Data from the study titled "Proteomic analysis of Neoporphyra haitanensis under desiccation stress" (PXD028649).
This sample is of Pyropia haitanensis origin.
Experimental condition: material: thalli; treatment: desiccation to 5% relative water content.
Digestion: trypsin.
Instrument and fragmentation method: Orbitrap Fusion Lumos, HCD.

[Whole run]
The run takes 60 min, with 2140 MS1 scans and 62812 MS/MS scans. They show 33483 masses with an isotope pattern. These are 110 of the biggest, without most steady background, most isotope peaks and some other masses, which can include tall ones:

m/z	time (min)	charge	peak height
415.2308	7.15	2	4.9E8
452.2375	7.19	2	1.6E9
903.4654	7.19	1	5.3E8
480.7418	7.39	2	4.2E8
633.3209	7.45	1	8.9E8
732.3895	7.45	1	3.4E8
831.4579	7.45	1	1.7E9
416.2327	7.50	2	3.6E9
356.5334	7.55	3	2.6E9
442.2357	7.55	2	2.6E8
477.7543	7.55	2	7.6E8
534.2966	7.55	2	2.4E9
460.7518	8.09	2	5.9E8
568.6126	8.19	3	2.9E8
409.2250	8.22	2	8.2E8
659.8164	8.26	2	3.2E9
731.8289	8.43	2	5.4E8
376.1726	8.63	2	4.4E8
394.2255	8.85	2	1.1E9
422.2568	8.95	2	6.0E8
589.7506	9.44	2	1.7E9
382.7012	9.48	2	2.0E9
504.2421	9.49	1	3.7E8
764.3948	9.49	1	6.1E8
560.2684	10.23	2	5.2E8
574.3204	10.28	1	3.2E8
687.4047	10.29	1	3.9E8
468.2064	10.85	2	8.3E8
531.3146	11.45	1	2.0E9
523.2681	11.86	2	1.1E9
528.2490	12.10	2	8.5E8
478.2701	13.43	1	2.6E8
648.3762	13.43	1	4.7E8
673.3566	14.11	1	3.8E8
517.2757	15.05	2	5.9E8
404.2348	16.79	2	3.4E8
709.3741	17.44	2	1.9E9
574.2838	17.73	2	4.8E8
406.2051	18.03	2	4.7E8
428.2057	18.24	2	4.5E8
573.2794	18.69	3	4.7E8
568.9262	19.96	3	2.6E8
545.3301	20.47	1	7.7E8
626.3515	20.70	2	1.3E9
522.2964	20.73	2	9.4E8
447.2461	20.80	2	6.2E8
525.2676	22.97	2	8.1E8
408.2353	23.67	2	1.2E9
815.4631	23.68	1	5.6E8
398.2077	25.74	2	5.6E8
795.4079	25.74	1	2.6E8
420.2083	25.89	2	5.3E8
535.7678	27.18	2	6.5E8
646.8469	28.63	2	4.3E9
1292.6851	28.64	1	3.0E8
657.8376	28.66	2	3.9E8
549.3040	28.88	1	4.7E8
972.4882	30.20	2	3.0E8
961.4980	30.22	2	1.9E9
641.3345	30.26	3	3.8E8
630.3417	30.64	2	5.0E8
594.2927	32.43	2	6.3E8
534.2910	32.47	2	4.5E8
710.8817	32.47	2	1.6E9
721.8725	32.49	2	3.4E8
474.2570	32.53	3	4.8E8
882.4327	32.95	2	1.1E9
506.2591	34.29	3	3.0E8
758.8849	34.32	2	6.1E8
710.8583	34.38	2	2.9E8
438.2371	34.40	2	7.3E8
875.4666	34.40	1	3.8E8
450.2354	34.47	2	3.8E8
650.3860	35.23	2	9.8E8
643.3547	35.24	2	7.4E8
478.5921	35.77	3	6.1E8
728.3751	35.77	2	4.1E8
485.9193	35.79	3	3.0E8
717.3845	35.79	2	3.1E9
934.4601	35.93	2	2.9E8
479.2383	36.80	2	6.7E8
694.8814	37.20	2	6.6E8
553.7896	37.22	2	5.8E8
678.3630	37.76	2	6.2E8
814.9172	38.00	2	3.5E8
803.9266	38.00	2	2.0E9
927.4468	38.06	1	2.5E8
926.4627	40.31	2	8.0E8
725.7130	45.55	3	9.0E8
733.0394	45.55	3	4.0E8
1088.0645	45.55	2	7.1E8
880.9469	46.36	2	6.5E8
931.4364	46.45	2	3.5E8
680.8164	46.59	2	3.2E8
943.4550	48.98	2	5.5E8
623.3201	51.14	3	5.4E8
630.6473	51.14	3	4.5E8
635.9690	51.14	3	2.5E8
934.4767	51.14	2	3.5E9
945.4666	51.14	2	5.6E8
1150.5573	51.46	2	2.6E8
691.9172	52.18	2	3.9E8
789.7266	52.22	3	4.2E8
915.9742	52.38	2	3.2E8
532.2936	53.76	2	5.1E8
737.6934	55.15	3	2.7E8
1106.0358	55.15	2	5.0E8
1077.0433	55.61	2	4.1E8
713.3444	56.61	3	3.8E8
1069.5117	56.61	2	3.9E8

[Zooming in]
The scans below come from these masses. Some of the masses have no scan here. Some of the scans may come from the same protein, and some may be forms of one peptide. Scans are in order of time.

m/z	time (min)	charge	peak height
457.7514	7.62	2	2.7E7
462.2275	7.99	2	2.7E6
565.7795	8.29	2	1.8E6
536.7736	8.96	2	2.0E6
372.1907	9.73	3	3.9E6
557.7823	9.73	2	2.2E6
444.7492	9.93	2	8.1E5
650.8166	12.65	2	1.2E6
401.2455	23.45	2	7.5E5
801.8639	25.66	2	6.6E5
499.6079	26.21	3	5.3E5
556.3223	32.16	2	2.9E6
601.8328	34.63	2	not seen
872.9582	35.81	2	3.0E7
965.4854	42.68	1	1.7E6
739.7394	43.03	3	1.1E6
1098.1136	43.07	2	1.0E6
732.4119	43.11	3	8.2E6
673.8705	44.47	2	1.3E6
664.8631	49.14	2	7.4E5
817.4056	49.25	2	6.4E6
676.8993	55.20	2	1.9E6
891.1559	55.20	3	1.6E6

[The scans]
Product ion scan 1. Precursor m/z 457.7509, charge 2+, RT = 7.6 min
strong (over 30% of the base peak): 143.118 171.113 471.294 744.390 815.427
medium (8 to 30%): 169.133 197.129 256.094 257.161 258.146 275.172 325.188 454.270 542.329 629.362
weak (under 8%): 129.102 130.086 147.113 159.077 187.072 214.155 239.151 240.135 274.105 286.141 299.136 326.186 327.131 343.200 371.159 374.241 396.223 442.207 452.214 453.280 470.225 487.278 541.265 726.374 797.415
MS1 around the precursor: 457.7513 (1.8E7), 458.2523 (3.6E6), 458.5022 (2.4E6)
Peptide: VADSAPVQK [0.99]
From: Uncharacterized protein (I4F81_000607, A0ACC3BJ97, Pyropia yezoensis)
Assignments:
471.294	y4
143.118	a2
744.390	y7
815.427	y8
171.113	b2
325.188	internal-PVQ
629.362	y6
275.172	y2
258.146	a3
542.329	y5
257.161	y2-H2O
256.094	internal-ADS-H2O
454.270	y4-NH3
197.129	internal-PV
169.133	internal-PV-CO
286.141	b3
371.159	internal-DSAP
274.105	internal-ADS
726.374	y7-H2O
147.113	y1
374.241	y3
797.415	y8-H2O
129.102	y1-H2O
187.072	internal-AD
453.280	y4-H2O
159.077	internal-SA
396.223	internal-APVQ
541.265	b6
130.086	y1-NH3

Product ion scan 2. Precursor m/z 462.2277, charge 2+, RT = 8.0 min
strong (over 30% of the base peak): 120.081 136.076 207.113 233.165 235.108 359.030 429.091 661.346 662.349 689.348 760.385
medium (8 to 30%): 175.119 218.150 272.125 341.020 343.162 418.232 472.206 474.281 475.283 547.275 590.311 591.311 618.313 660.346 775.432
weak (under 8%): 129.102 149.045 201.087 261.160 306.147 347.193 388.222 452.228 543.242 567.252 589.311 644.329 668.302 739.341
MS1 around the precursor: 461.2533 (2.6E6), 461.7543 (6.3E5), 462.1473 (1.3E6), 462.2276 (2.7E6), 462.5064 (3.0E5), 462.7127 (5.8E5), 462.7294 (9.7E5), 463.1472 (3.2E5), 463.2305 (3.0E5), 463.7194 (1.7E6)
Peptide: YAAAEAEAK [0.99]
From: Uncharacterized protein (I4F81_009234, A0ACC3C8V2, Pyropia yezoensis)
Assignments:
136.076	Imm-Y
207.113	a2
689.348	y7
760.385	y8
235.108	b2
618.313	y6
218.150	y2
418.232	y4
547.275	y5
272.125	internal-AAE
343.162	internal-AAAE
129.102	y1-H2O
347.193	y3
306.147	b3

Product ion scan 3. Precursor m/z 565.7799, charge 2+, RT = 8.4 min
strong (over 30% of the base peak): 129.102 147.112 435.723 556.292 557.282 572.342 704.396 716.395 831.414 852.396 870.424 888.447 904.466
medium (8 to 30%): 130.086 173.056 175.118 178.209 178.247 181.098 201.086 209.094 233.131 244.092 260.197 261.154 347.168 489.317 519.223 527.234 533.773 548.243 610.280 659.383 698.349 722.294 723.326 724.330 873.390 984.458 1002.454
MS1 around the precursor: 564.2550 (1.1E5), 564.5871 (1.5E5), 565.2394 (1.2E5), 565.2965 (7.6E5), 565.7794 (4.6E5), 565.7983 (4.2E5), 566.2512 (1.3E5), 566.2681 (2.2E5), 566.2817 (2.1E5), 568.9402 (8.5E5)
Peptide: M(ox)LHETIENK [0.98]
From: Uncharacterized protein (I4F81_000607, A0ACC3BJ97, Pyropia yezoensis)
Assignments:
129.102	y1-H2O
870.424	y7
147.112	y1
435.723	y7 2+
852.396	b7-H2O
261.154	y2
984.458	b8
130.086	y1-NH3
233.131	a2
527.234	b4

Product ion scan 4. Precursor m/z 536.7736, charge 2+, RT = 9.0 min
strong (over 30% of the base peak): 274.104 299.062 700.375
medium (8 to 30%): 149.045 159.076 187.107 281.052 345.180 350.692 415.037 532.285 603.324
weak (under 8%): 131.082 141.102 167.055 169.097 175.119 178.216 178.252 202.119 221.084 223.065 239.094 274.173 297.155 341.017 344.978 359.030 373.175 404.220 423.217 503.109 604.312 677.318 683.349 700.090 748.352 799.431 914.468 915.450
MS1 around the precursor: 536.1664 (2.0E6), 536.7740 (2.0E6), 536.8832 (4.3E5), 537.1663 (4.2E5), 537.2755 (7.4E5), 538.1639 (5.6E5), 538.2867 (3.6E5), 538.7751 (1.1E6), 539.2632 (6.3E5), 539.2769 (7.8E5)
Peptide: SADVPAGASAAR [0.99]
From: Uncharacterized protein (I4F81_005355, A0ACC3BYY6, Pyropia yezoensis)
Assignments:
700.375	y8
274.104	b3
350.692	y8 2+
603.324	y7
159.076	b2
532.285	y6
345.180	a4
131.082	a2
914.468	y10
373.175	b4
683.349	y8-NH3
175.119	y1
169.097	internal-PA
141.102	internal-PA-CO
297.155	internal-PAGA
404.220	y4

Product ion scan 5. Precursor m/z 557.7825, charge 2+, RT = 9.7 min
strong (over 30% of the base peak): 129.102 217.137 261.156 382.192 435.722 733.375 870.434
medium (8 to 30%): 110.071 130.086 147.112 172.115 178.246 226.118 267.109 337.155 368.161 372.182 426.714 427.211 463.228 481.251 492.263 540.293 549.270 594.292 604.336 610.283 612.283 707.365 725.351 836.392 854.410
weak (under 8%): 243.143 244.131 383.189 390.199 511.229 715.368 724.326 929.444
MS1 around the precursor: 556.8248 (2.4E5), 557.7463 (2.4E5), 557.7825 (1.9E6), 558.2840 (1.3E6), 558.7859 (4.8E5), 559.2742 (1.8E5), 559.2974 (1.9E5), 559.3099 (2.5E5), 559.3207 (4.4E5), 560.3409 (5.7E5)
Compared with scan 3, this peptide measures about 15.99 Da lighter. Recurring here: that scan's y1, y2, y7 and y7 2+. Moved by the same mass: scan 3's b4 to 511.229.
Peptide: MLHETIENK [0.99]
From: Uncharacterized protein (I4F81_000607, A0ACC3BJ97, Pyropia yezoensis)
Assignments:
435.722	y7 2+
733.375	y6
870.434	y7
217.137	a2
129.102	y1-H2O
261.156	y2
382.192	b3
604.336	y5
110.071	Imm-H
267.109	internal-HE
147.112	y1
612.283	b5
854.410	b7
492.263	y8 2+
549.270	parent-NH3 2+
427.211	y7-NH3 2+
130.086	y1-NH3
426.714	y7-H2O 2+
836.392	b7-H2O
511.229	b4
244.131	y2-NH3
390.199	y3
243.143	y4-H2O 2+
715.368	y6-H2O

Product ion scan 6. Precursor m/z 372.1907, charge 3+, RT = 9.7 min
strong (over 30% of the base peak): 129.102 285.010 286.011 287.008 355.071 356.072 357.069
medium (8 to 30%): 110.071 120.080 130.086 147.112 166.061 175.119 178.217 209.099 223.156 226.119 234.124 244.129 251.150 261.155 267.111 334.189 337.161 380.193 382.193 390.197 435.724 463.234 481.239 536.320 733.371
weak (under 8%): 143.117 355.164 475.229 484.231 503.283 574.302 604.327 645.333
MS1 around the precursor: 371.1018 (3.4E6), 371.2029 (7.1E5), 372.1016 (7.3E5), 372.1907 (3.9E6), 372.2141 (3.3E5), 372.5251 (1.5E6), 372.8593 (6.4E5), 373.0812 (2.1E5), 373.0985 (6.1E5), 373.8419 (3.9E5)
The same neutral mass as scan 5, in a different charge state and at about the same time. The peaks in common include that scan's b3, y1, y2, y3, y5, y6 and y7 2+.
Peptide: MLHETIENK [0.99]
From: Uncharacterized protein (I4F81_000607, A0ACC3BJ97, Pyropia yezoensis)
Assignments:
129.102	y1-H2O
110.071	Imm-H
261.155	y2
147.112	y1
130.086	y1-NH3
390.197	y3
435.724	y7 2+
382.193	b3
733.371	y6
481.239	internal-LHET
244.129	y2-NH3
380.193	internal-LHE
604.327	y5
503.283	y4

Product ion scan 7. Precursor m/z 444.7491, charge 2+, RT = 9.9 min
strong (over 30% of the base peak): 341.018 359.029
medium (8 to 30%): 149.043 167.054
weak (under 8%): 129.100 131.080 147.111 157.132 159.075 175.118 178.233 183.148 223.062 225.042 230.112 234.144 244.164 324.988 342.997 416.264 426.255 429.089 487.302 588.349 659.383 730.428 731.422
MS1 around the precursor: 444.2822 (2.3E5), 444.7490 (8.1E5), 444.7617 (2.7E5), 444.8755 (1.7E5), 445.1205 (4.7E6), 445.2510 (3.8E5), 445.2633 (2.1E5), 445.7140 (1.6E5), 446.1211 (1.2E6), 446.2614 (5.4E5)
Peptide: SAATAAAVAR [0.85]; else none of these [0.15]
From: Uncharacterized protein (I4F81_007218, A0ACC3C3G3, Pyropia yezoensis)
Assignments:
730.428	y8
159.075	b2
131.080	a2
659.383	y7
230.112	b3
487.302	y5
416.264	y4
175.118	y1

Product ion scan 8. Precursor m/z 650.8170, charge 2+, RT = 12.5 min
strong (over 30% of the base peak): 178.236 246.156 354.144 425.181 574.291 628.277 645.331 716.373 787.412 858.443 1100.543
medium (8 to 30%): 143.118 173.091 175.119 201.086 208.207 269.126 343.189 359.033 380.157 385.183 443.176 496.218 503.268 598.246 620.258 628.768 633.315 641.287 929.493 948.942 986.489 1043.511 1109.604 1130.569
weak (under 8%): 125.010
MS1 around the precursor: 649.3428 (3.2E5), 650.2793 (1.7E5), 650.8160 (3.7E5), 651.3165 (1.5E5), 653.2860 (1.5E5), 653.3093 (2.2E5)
Peptide: EAGGGAAAAAAAADAR [0.99]
From: Uncharacterized protein (I4F81_009234, A0ACC3C8V2, Pyropia yezoensis)
Assignments:
787.412	y9
858.443	y10
716.373	y8
645.331	y7
246.156	y2
354.144	b5-H2O
574.291	y6
425.181	b6-H2O
1100.543	y14
986.489	y12
496.218	b7-H2O
929.493	y11
175.119	y1
1043.511	y13
173.091	a2
201.086	b2

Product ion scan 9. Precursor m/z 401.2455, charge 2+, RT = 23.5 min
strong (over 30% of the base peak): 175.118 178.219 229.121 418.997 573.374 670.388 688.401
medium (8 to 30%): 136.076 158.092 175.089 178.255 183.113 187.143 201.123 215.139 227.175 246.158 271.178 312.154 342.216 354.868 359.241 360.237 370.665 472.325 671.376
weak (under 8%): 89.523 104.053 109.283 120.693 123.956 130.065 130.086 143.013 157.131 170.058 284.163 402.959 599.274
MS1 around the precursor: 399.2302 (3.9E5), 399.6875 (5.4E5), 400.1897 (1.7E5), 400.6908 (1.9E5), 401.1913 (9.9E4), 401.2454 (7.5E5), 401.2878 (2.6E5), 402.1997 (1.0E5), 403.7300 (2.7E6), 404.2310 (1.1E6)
Peptide: IDTILAR [0.99]
From: Uncharacterized protein (I4F81_004308, A0ACC3BUZ6, Pyropia yezoensis)
Assignments:
688.401	y6
573.374	y5
175.118	y1
229.121	b2
670.388	y6-H2O
359.241	y3
201.123	a2
472.325	y4
342.216	y3-NH3
246.158	y2
312.154	b3-H2O
187.143	internal-TI-CO
158.092	y1-NH3
227.175	internal-IL
215.139	internal-TI
671.376	y6-NH3

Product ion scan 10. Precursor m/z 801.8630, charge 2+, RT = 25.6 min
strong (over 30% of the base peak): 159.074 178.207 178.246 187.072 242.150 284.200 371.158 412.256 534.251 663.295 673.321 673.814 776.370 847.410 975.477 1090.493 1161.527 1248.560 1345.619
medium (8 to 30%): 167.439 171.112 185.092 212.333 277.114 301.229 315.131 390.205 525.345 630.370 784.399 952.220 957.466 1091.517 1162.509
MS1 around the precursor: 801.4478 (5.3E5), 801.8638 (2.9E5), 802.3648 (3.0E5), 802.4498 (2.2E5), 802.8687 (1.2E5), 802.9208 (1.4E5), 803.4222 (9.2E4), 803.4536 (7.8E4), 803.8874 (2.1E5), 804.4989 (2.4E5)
Peptide: DAAPSADQALEGMNGR [0.99]
From: Uncharacterized protein (I4F81_006847, A0ACC3C2D9, Pyropia yezoensis)
Assignments:
1345.619	y13
673.321	y13 2+
847.410	y8
1248.560	y12
534.251	y5
776.370	y7
187.072	b2
975.477	y9
1090.493	y10
663.295	y6
1161.527	y11
371.158	internal-PSAD
159.074	a2
957.466	y9-H2O
315.131	internal-ADQ
185.092	internal-PS

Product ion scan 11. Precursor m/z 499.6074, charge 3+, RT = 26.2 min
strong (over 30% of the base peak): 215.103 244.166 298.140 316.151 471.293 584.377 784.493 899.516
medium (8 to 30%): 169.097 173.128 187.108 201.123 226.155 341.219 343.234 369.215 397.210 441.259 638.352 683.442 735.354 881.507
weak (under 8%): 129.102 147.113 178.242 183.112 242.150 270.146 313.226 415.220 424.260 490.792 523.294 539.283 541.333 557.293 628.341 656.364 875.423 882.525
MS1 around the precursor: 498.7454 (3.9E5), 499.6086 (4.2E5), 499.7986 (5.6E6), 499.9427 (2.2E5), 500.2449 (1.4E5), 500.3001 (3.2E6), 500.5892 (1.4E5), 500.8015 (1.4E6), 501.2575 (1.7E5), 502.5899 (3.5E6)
Peptide: AAVPLAVVEDKDGGR [0.60]; else none of these [0.40]
From: Uncharacterized protein (I4F81_009234, A0ACC3C8V2, Pyropia yezoensis), if the peptide is right
Assignments:
628.341	y12 2+
242.150	b3
875.423	y8
Probable second peptide in the scan: VDTVIGAVPK [z=2] - y1 147.113, b2 215.103, y2 244.166, b3 316.151, y3 343.234, b4 415.220, y5 471.293, y6 584.377, b7 656.364, y7 683.442, y8 784.493, y9 899.516

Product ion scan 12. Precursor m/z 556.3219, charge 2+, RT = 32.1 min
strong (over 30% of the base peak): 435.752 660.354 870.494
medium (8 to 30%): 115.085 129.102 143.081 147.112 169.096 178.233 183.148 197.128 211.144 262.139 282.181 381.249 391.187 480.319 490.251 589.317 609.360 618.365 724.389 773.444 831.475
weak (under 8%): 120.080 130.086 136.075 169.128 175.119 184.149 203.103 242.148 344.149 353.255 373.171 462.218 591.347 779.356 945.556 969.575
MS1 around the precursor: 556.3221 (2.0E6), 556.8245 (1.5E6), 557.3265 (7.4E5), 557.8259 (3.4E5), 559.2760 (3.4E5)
Peptide: AAVPLAVVEDK [0.99]
From: Uncharacterized protein (I4F81_009234, A0ACC3C8V2, Pyropia yezoensis)
Assignments:
870.494	y8
435.752	y8 2+
660.354	y6
183.148	internal-PL-CO
381.249	internal-AVPL
773.444	y7
143.081	b2
490.251	y4
282.181	internal-PLA
211.144	internal-PL
589.317	y5
197.128	internal-VP
480.319	internal-PLAVV
262.139	y2
115.085	a2
609.360	internal-PLAVVE
147.112	y1
391.187	y3
129.102	y1-H2O
242.148	b3
969.575	y9
130.086	y1-NH3
373.171	y3-H2O

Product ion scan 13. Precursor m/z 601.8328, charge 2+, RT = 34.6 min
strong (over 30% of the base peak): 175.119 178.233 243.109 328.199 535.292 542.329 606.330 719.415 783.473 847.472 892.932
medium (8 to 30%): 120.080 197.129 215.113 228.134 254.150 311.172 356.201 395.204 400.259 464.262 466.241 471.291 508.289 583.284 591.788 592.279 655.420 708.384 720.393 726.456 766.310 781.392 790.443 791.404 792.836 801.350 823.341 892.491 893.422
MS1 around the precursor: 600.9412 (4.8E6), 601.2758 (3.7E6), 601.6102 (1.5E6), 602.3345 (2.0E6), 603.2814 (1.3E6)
Peptide: GAGGLGALAAGM(ox)LK [0.99]
From: Uncharacterized protein (I4F81_000607, A0ACC3BJ97, Pyropia yezoensis)
Assignments:
847.472	y9
783.473	y9-CH4SO
606.330	y6
243.109	b4
719.415	y7
535.292	y5
542.329	y6-CH4SO
655.420	y7-CH4SO
790.443	y8
471.291	y5-CH4SO
400.259	y4-CH4SO
726.456	y8-CH4SO
466.241	b7-H2O
215.113	a4
395.204	b6-H2O
228.134	internal-GGL

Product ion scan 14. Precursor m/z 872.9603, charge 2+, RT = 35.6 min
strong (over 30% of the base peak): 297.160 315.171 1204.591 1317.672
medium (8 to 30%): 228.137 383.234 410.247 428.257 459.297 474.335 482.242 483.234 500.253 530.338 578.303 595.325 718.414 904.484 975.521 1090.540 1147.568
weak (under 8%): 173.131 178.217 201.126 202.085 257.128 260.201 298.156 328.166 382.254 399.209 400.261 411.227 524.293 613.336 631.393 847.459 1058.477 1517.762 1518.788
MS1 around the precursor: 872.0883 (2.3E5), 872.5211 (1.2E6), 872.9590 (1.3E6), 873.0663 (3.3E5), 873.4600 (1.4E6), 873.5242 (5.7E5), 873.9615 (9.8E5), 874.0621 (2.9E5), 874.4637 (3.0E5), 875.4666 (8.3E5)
Peptide: LNSLLGGDAGESTAQALK [0.99]
From: Uncharacterized protein (I4F81_000607, A0ACC3BJ97, Pyropia yezoensis)
Assignments:
1204.591	y13
315.171	b3
1317.672	y14
297.160	b3-H2O
228.137	b2
975.521	y10
1147.568	y12
904.484	y9
410.247	b4-H2O
718.414	y7
428.257	b4
1090.540	y11
459.297	y4
530.338	y5
400.261	a4
411.227	b4-NH3
201.126	internal-SL
631.393	y6
202.085	internal-NS
260.201	y2
173.131	internal-SL-CO
847.459	y8

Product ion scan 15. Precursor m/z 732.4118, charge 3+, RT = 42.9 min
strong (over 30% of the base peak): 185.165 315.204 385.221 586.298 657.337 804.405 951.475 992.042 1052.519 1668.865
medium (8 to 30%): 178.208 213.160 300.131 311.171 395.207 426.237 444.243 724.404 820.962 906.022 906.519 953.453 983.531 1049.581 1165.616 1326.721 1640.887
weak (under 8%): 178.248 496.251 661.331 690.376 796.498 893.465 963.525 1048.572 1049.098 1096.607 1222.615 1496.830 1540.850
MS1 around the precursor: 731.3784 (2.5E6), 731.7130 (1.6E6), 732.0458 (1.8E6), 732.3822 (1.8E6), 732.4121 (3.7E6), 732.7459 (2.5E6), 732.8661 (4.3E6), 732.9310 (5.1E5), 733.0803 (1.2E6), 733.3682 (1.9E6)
Peptide: VIGDGISANRPVVVQFVEPAK [0.90]
From: Uncharacterized protein (I4F81_011831, A0ACC3CGQ6, Pyropia yezoensis)
Assignments:
992.042	y19 2+
185.165	a2
315.204	y3
820.962	y15 2+
906.519	y17 2+ iso1
906.022	y17 2+
213.160	b2
444.243	y4
983.531	b10
426.237	y4-H2O
1640.887	y15
1048.572	y20 2+
963.525	y18 2+
690.376	y6

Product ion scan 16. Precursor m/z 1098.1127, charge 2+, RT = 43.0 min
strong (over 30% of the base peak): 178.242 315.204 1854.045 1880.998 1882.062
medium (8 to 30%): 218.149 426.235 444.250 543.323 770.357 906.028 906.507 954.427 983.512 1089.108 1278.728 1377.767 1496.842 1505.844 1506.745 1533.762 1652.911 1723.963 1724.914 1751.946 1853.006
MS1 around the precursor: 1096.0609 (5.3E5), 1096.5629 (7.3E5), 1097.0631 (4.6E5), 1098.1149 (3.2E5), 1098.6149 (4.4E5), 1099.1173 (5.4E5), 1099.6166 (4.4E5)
Same neutral mass as scan 15, in a different charge state and at about the same time. The peaks in common include scan 15's b10, y3, y4 and y17 2+.
Peptide: VIGDGISANRPVVVQFVEPAK [0.90]
From: Uncharacterized protein (I4F81_011831, A0ACC3CGQ6, Pyropia yezoensis)
Assignments:
315.204	y3
1880.998	b18
426.235	y4-H2O
906.028	y17 2+
1751.946	b17
1505.844	b15
1278.728	b13
543.323	y5
1652.911	b16
1089.108	parent-H2O 2+
1377.767	b14
444.250	y4
983.512	b10
218.149	y2

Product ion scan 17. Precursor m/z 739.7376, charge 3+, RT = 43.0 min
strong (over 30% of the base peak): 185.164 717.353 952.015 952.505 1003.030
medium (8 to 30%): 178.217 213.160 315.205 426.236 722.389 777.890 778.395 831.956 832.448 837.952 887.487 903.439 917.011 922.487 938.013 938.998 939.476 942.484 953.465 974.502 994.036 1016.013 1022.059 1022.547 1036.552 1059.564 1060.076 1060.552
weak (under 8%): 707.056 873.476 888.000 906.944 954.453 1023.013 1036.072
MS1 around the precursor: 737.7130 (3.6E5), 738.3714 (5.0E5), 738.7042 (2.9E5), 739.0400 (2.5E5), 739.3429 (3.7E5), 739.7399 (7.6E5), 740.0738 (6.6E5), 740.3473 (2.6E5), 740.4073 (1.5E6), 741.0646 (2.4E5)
Peptide: none found

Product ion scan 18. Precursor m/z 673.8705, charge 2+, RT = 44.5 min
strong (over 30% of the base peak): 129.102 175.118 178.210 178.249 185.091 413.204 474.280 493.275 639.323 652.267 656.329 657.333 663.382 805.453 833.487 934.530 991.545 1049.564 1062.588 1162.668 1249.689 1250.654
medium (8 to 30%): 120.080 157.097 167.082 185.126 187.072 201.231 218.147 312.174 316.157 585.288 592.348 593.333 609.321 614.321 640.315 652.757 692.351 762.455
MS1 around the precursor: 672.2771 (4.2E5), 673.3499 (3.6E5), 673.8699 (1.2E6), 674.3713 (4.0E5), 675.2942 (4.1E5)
Peptide: PSLDTAVAVFQAK [0.99]
From: Uncharacterized protein (I4F81_009234, A0ACC3C8V2, Pyropia yezoensis)
Assignments:
185.091	b2
413.204	b4
1049.564	y10
493.275	y4
1162.668	y11
1249.689	y12
663.382	y6
934.530	y9
833.487	y8
129.102	y1-H2O
157.097	a2
762.455	y7
167.082	b2-H2O
592.348	y5
585.288	b6
120.080	Imm-F
218.147	y2

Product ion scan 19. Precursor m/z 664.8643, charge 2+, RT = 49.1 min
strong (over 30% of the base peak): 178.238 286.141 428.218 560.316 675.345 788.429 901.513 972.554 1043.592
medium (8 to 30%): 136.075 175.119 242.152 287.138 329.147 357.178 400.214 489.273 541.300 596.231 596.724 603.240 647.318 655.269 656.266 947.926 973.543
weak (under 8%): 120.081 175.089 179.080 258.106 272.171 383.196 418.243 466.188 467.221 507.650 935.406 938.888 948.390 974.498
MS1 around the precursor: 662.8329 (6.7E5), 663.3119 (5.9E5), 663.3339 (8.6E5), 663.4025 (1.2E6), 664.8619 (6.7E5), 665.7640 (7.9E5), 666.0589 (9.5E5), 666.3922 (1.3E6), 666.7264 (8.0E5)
Peptide: ADVAAIIDAAATAR [0.99]
From: Uncharacterized protein (I4F81_005355, A0ACC3BYY6, Pyropia yezoensis)
Assignments:
788.429	y8
901.513	y9
972.554	y10
675.345	y7
286.141	b3
560.316	y6
428.218	b5
1043.592	y11
175.119	y1
357.178	b4
242.152	internal-VAA
541.300	b6
329.147	internal-DAAA
489.273	y5
418.243	y4

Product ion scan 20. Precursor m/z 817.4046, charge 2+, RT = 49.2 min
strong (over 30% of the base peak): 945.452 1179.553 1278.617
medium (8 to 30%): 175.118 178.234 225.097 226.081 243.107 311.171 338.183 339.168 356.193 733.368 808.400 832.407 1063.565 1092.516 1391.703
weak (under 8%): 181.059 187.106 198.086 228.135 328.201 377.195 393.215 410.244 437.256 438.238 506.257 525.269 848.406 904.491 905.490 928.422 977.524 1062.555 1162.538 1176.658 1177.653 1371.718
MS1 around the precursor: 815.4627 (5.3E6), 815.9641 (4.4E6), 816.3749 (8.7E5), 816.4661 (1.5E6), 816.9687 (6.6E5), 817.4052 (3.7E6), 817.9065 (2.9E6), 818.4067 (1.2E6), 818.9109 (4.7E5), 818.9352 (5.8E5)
Peptide: QNLVSFPDNLEAMR [0.99]
From: Ferredoxin-thioredoxin reductase, catalytic chain (ftrB, M9PQR5, Pyropia haitanensis)
Assignments:
1179.553	y10
945.452	y8
1278.617	y11
1092.516	y9
733.368	y6
243.107	b2
356.193	b3
339.168	b3-NH3
1391.703	y12
338.183	b3-H2O
225.097	b2-H2O
808.400	parent-H2O 2+
175.118	y1
226.081	b2-NH3
377.195	y3
187.106	internal-VS
437.256	b4-H2O
438.238	b4-NH3
848.406	y7
928.422	y8-NH3
228.135	internal-NL
525.269	b5-NH3
1162.538	y10-NH3
328.201	a3

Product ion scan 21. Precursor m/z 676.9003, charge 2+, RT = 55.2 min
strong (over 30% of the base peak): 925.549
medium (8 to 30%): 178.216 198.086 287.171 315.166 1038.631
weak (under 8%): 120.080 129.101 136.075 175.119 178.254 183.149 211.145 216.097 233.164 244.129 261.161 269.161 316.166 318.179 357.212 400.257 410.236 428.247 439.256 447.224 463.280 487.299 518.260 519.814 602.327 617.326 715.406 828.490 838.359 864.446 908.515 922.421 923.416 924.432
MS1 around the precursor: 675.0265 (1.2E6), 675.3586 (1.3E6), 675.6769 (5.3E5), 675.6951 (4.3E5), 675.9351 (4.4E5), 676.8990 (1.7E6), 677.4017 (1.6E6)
Peptide: ASGVIPLLDLAQR [0.99]
From: Uncharacterized protein (I4F81_004308, A0ACC3BUZ6, Pyropia yezoensis)
Assignments:
925.549	y8
287.171	a4
315.166	b4
1038.631	y9
198.086	b3-H2O
463.280	y8 2+
487.299	y4
400.257	a5
715.406	y6
828.490	y7
602.327	y5
175.119	y1
216.097	b3
244.129	internal-SGV
357.212	internal-SGVI
183.149	internal-IP-CO
428.247	b5
211.145	internal-IP
519.814	y9 2+
908.515	y8-NH3
439.256	internal-PLLD
410.236	b5-H2O

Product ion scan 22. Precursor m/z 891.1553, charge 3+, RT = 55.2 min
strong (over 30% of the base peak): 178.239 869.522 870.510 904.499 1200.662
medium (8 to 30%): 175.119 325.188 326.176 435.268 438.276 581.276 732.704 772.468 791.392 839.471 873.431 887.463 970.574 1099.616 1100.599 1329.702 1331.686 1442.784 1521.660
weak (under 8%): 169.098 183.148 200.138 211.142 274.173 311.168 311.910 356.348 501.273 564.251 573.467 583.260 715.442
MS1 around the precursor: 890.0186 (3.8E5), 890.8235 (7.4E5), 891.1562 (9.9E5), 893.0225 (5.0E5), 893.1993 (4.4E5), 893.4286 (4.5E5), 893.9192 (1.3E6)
Peptide: QSLHDPLLPLNIETETPGGVVATLR with an M+1 precursor [0.99]
From: Uncharacterized protein (I4F81_005355, A0ACC3BYY6, Pyropia yezoensis)
Assignments:
869.522	y9
904.499	b8
1200.662	y12
325.188	internal-PLN
970.574	y10
887.463	b8-NH3
1329.702	y13
1099.616	y11
772.468	y8
175.119	y1
435.268	y9 2+
1442.784	y14
581.276	b5
791.392	b7
501.273	b9 2+
564.251	b5-NH3
211.142	internal-PL
715.442	y7
183.148	internal-PL-CO
311.168	b3-H2O

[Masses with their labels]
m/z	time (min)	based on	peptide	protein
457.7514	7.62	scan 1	VADSAPVQK	Uncharacterized protein (A0ACC3BJ97)
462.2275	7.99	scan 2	YAAAEAEAK	Uncharacterized protein (A0ACC3C8V2)
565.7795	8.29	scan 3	M(ox)LHETIENK	Uncharacterized protein (A0ACC3BJ97)
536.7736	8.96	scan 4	SADVPAGASAAR	Uncharacterized protein (A0ACC3BYY6)
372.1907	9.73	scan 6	MLHETIENK	Uncharacterized protein (A0ACC3BJ97)
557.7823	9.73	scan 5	MLHETIENK	Uncharacterized protein (A0ACC3BJ97)
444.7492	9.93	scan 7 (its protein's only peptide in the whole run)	SAATAAAVAR	Uncharacterized protein (A0ACC3C3G3) (rests on one peptide)
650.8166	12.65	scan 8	EAGGGAAAAAAAADAR	Uncharacterized protein (A0ACC3C8V2)
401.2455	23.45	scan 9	IDTILAR	Uncharacterized protein (A0ACC3BUZ6)
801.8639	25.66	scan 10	DAAPSADQALEGMNGR	Uncharacterized protein (A0ACC3C2D9)
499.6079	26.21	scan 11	AAVPLAVVEDKDGGR (uncertain)	Uncharacterized protein (A0ACC3C8V2), if the peptide is right
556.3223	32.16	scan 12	AAVPLAVVEDK	Uncharacterized protein (A0ACC3C8V2)
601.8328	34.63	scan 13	GAGGLGALAAGM(ox)LK	Uncharacterized protein (A0ACC3BJ97)
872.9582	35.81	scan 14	LNSLLGGDAGESTAQALK	Uncharacterized protein (A0ACC3BJ97)
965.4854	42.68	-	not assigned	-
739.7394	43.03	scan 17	not assigned	-
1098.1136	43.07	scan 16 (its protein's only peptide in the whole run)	VIGDGISANRPVVVQFVEPAK	Uncharacterized protein (A0ACC3CGQ6) (rests on one peptide)
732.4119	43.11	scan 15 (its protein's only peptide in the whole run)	VIGDGISANRPVVVQFVEPAK	Uncharacterized protein (A0ACC3CGQ6) (rests on one peptide)
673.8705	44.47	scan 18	PSLDTAVAVFQAK	Uncharacterized protein (A0ACC3C8V2)
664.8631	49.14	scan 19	ADVAAIIDAAATAR	Uncharacterized protein (A0ACC3BYY6)
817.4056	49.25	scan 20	QNLVSFPDNLEAMR	ftrB
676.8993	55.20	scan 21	ASGVIPLLDLAQR	Uncharacterized protein (A0ACC3BUZ6)
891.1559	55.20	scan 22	QSLHDPLLPLNIETETPGGVVATLR with an M+1 precursor	Uncharacterized protein (A0ACC3BYY6)

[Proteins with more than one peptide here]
- Scans 1, 3, 5, 6, 13 and 14: 4 peptides of Uncharacterized protein (I4F81_000607, A0ACC3BJ97, Pyropia yezoensis). These scans cover residues 4-21, 24-32, 41-49 and 149-162 of its 163 residues.
- Scans 2, 8, 12 and 18: 4 peptides of Uncharacterized protein (I4F81_009234, A0ACC3C8V2, Pyropia yezoensis). These scans cover residues 283-295, 386-396 and 403-427 of its 607 residues. Scan 11 may belong here too.
- Scans 4, 19 and 22: 3 peptides of Uncharacterized protein (I4F81_005355, A0ACC3BYY6, Pyropia yezoensis). These scans cover residues 91-102, 242-255 and 567-591 of its 629 residues.
- Scans 9 and 21: 2 peptides of Uncharacterized protein (I4F81_004308, A0ACC3BUZ6, Pyropia yezoensis). These scans cover residues 109-115 and 122-134 of its 301 residues.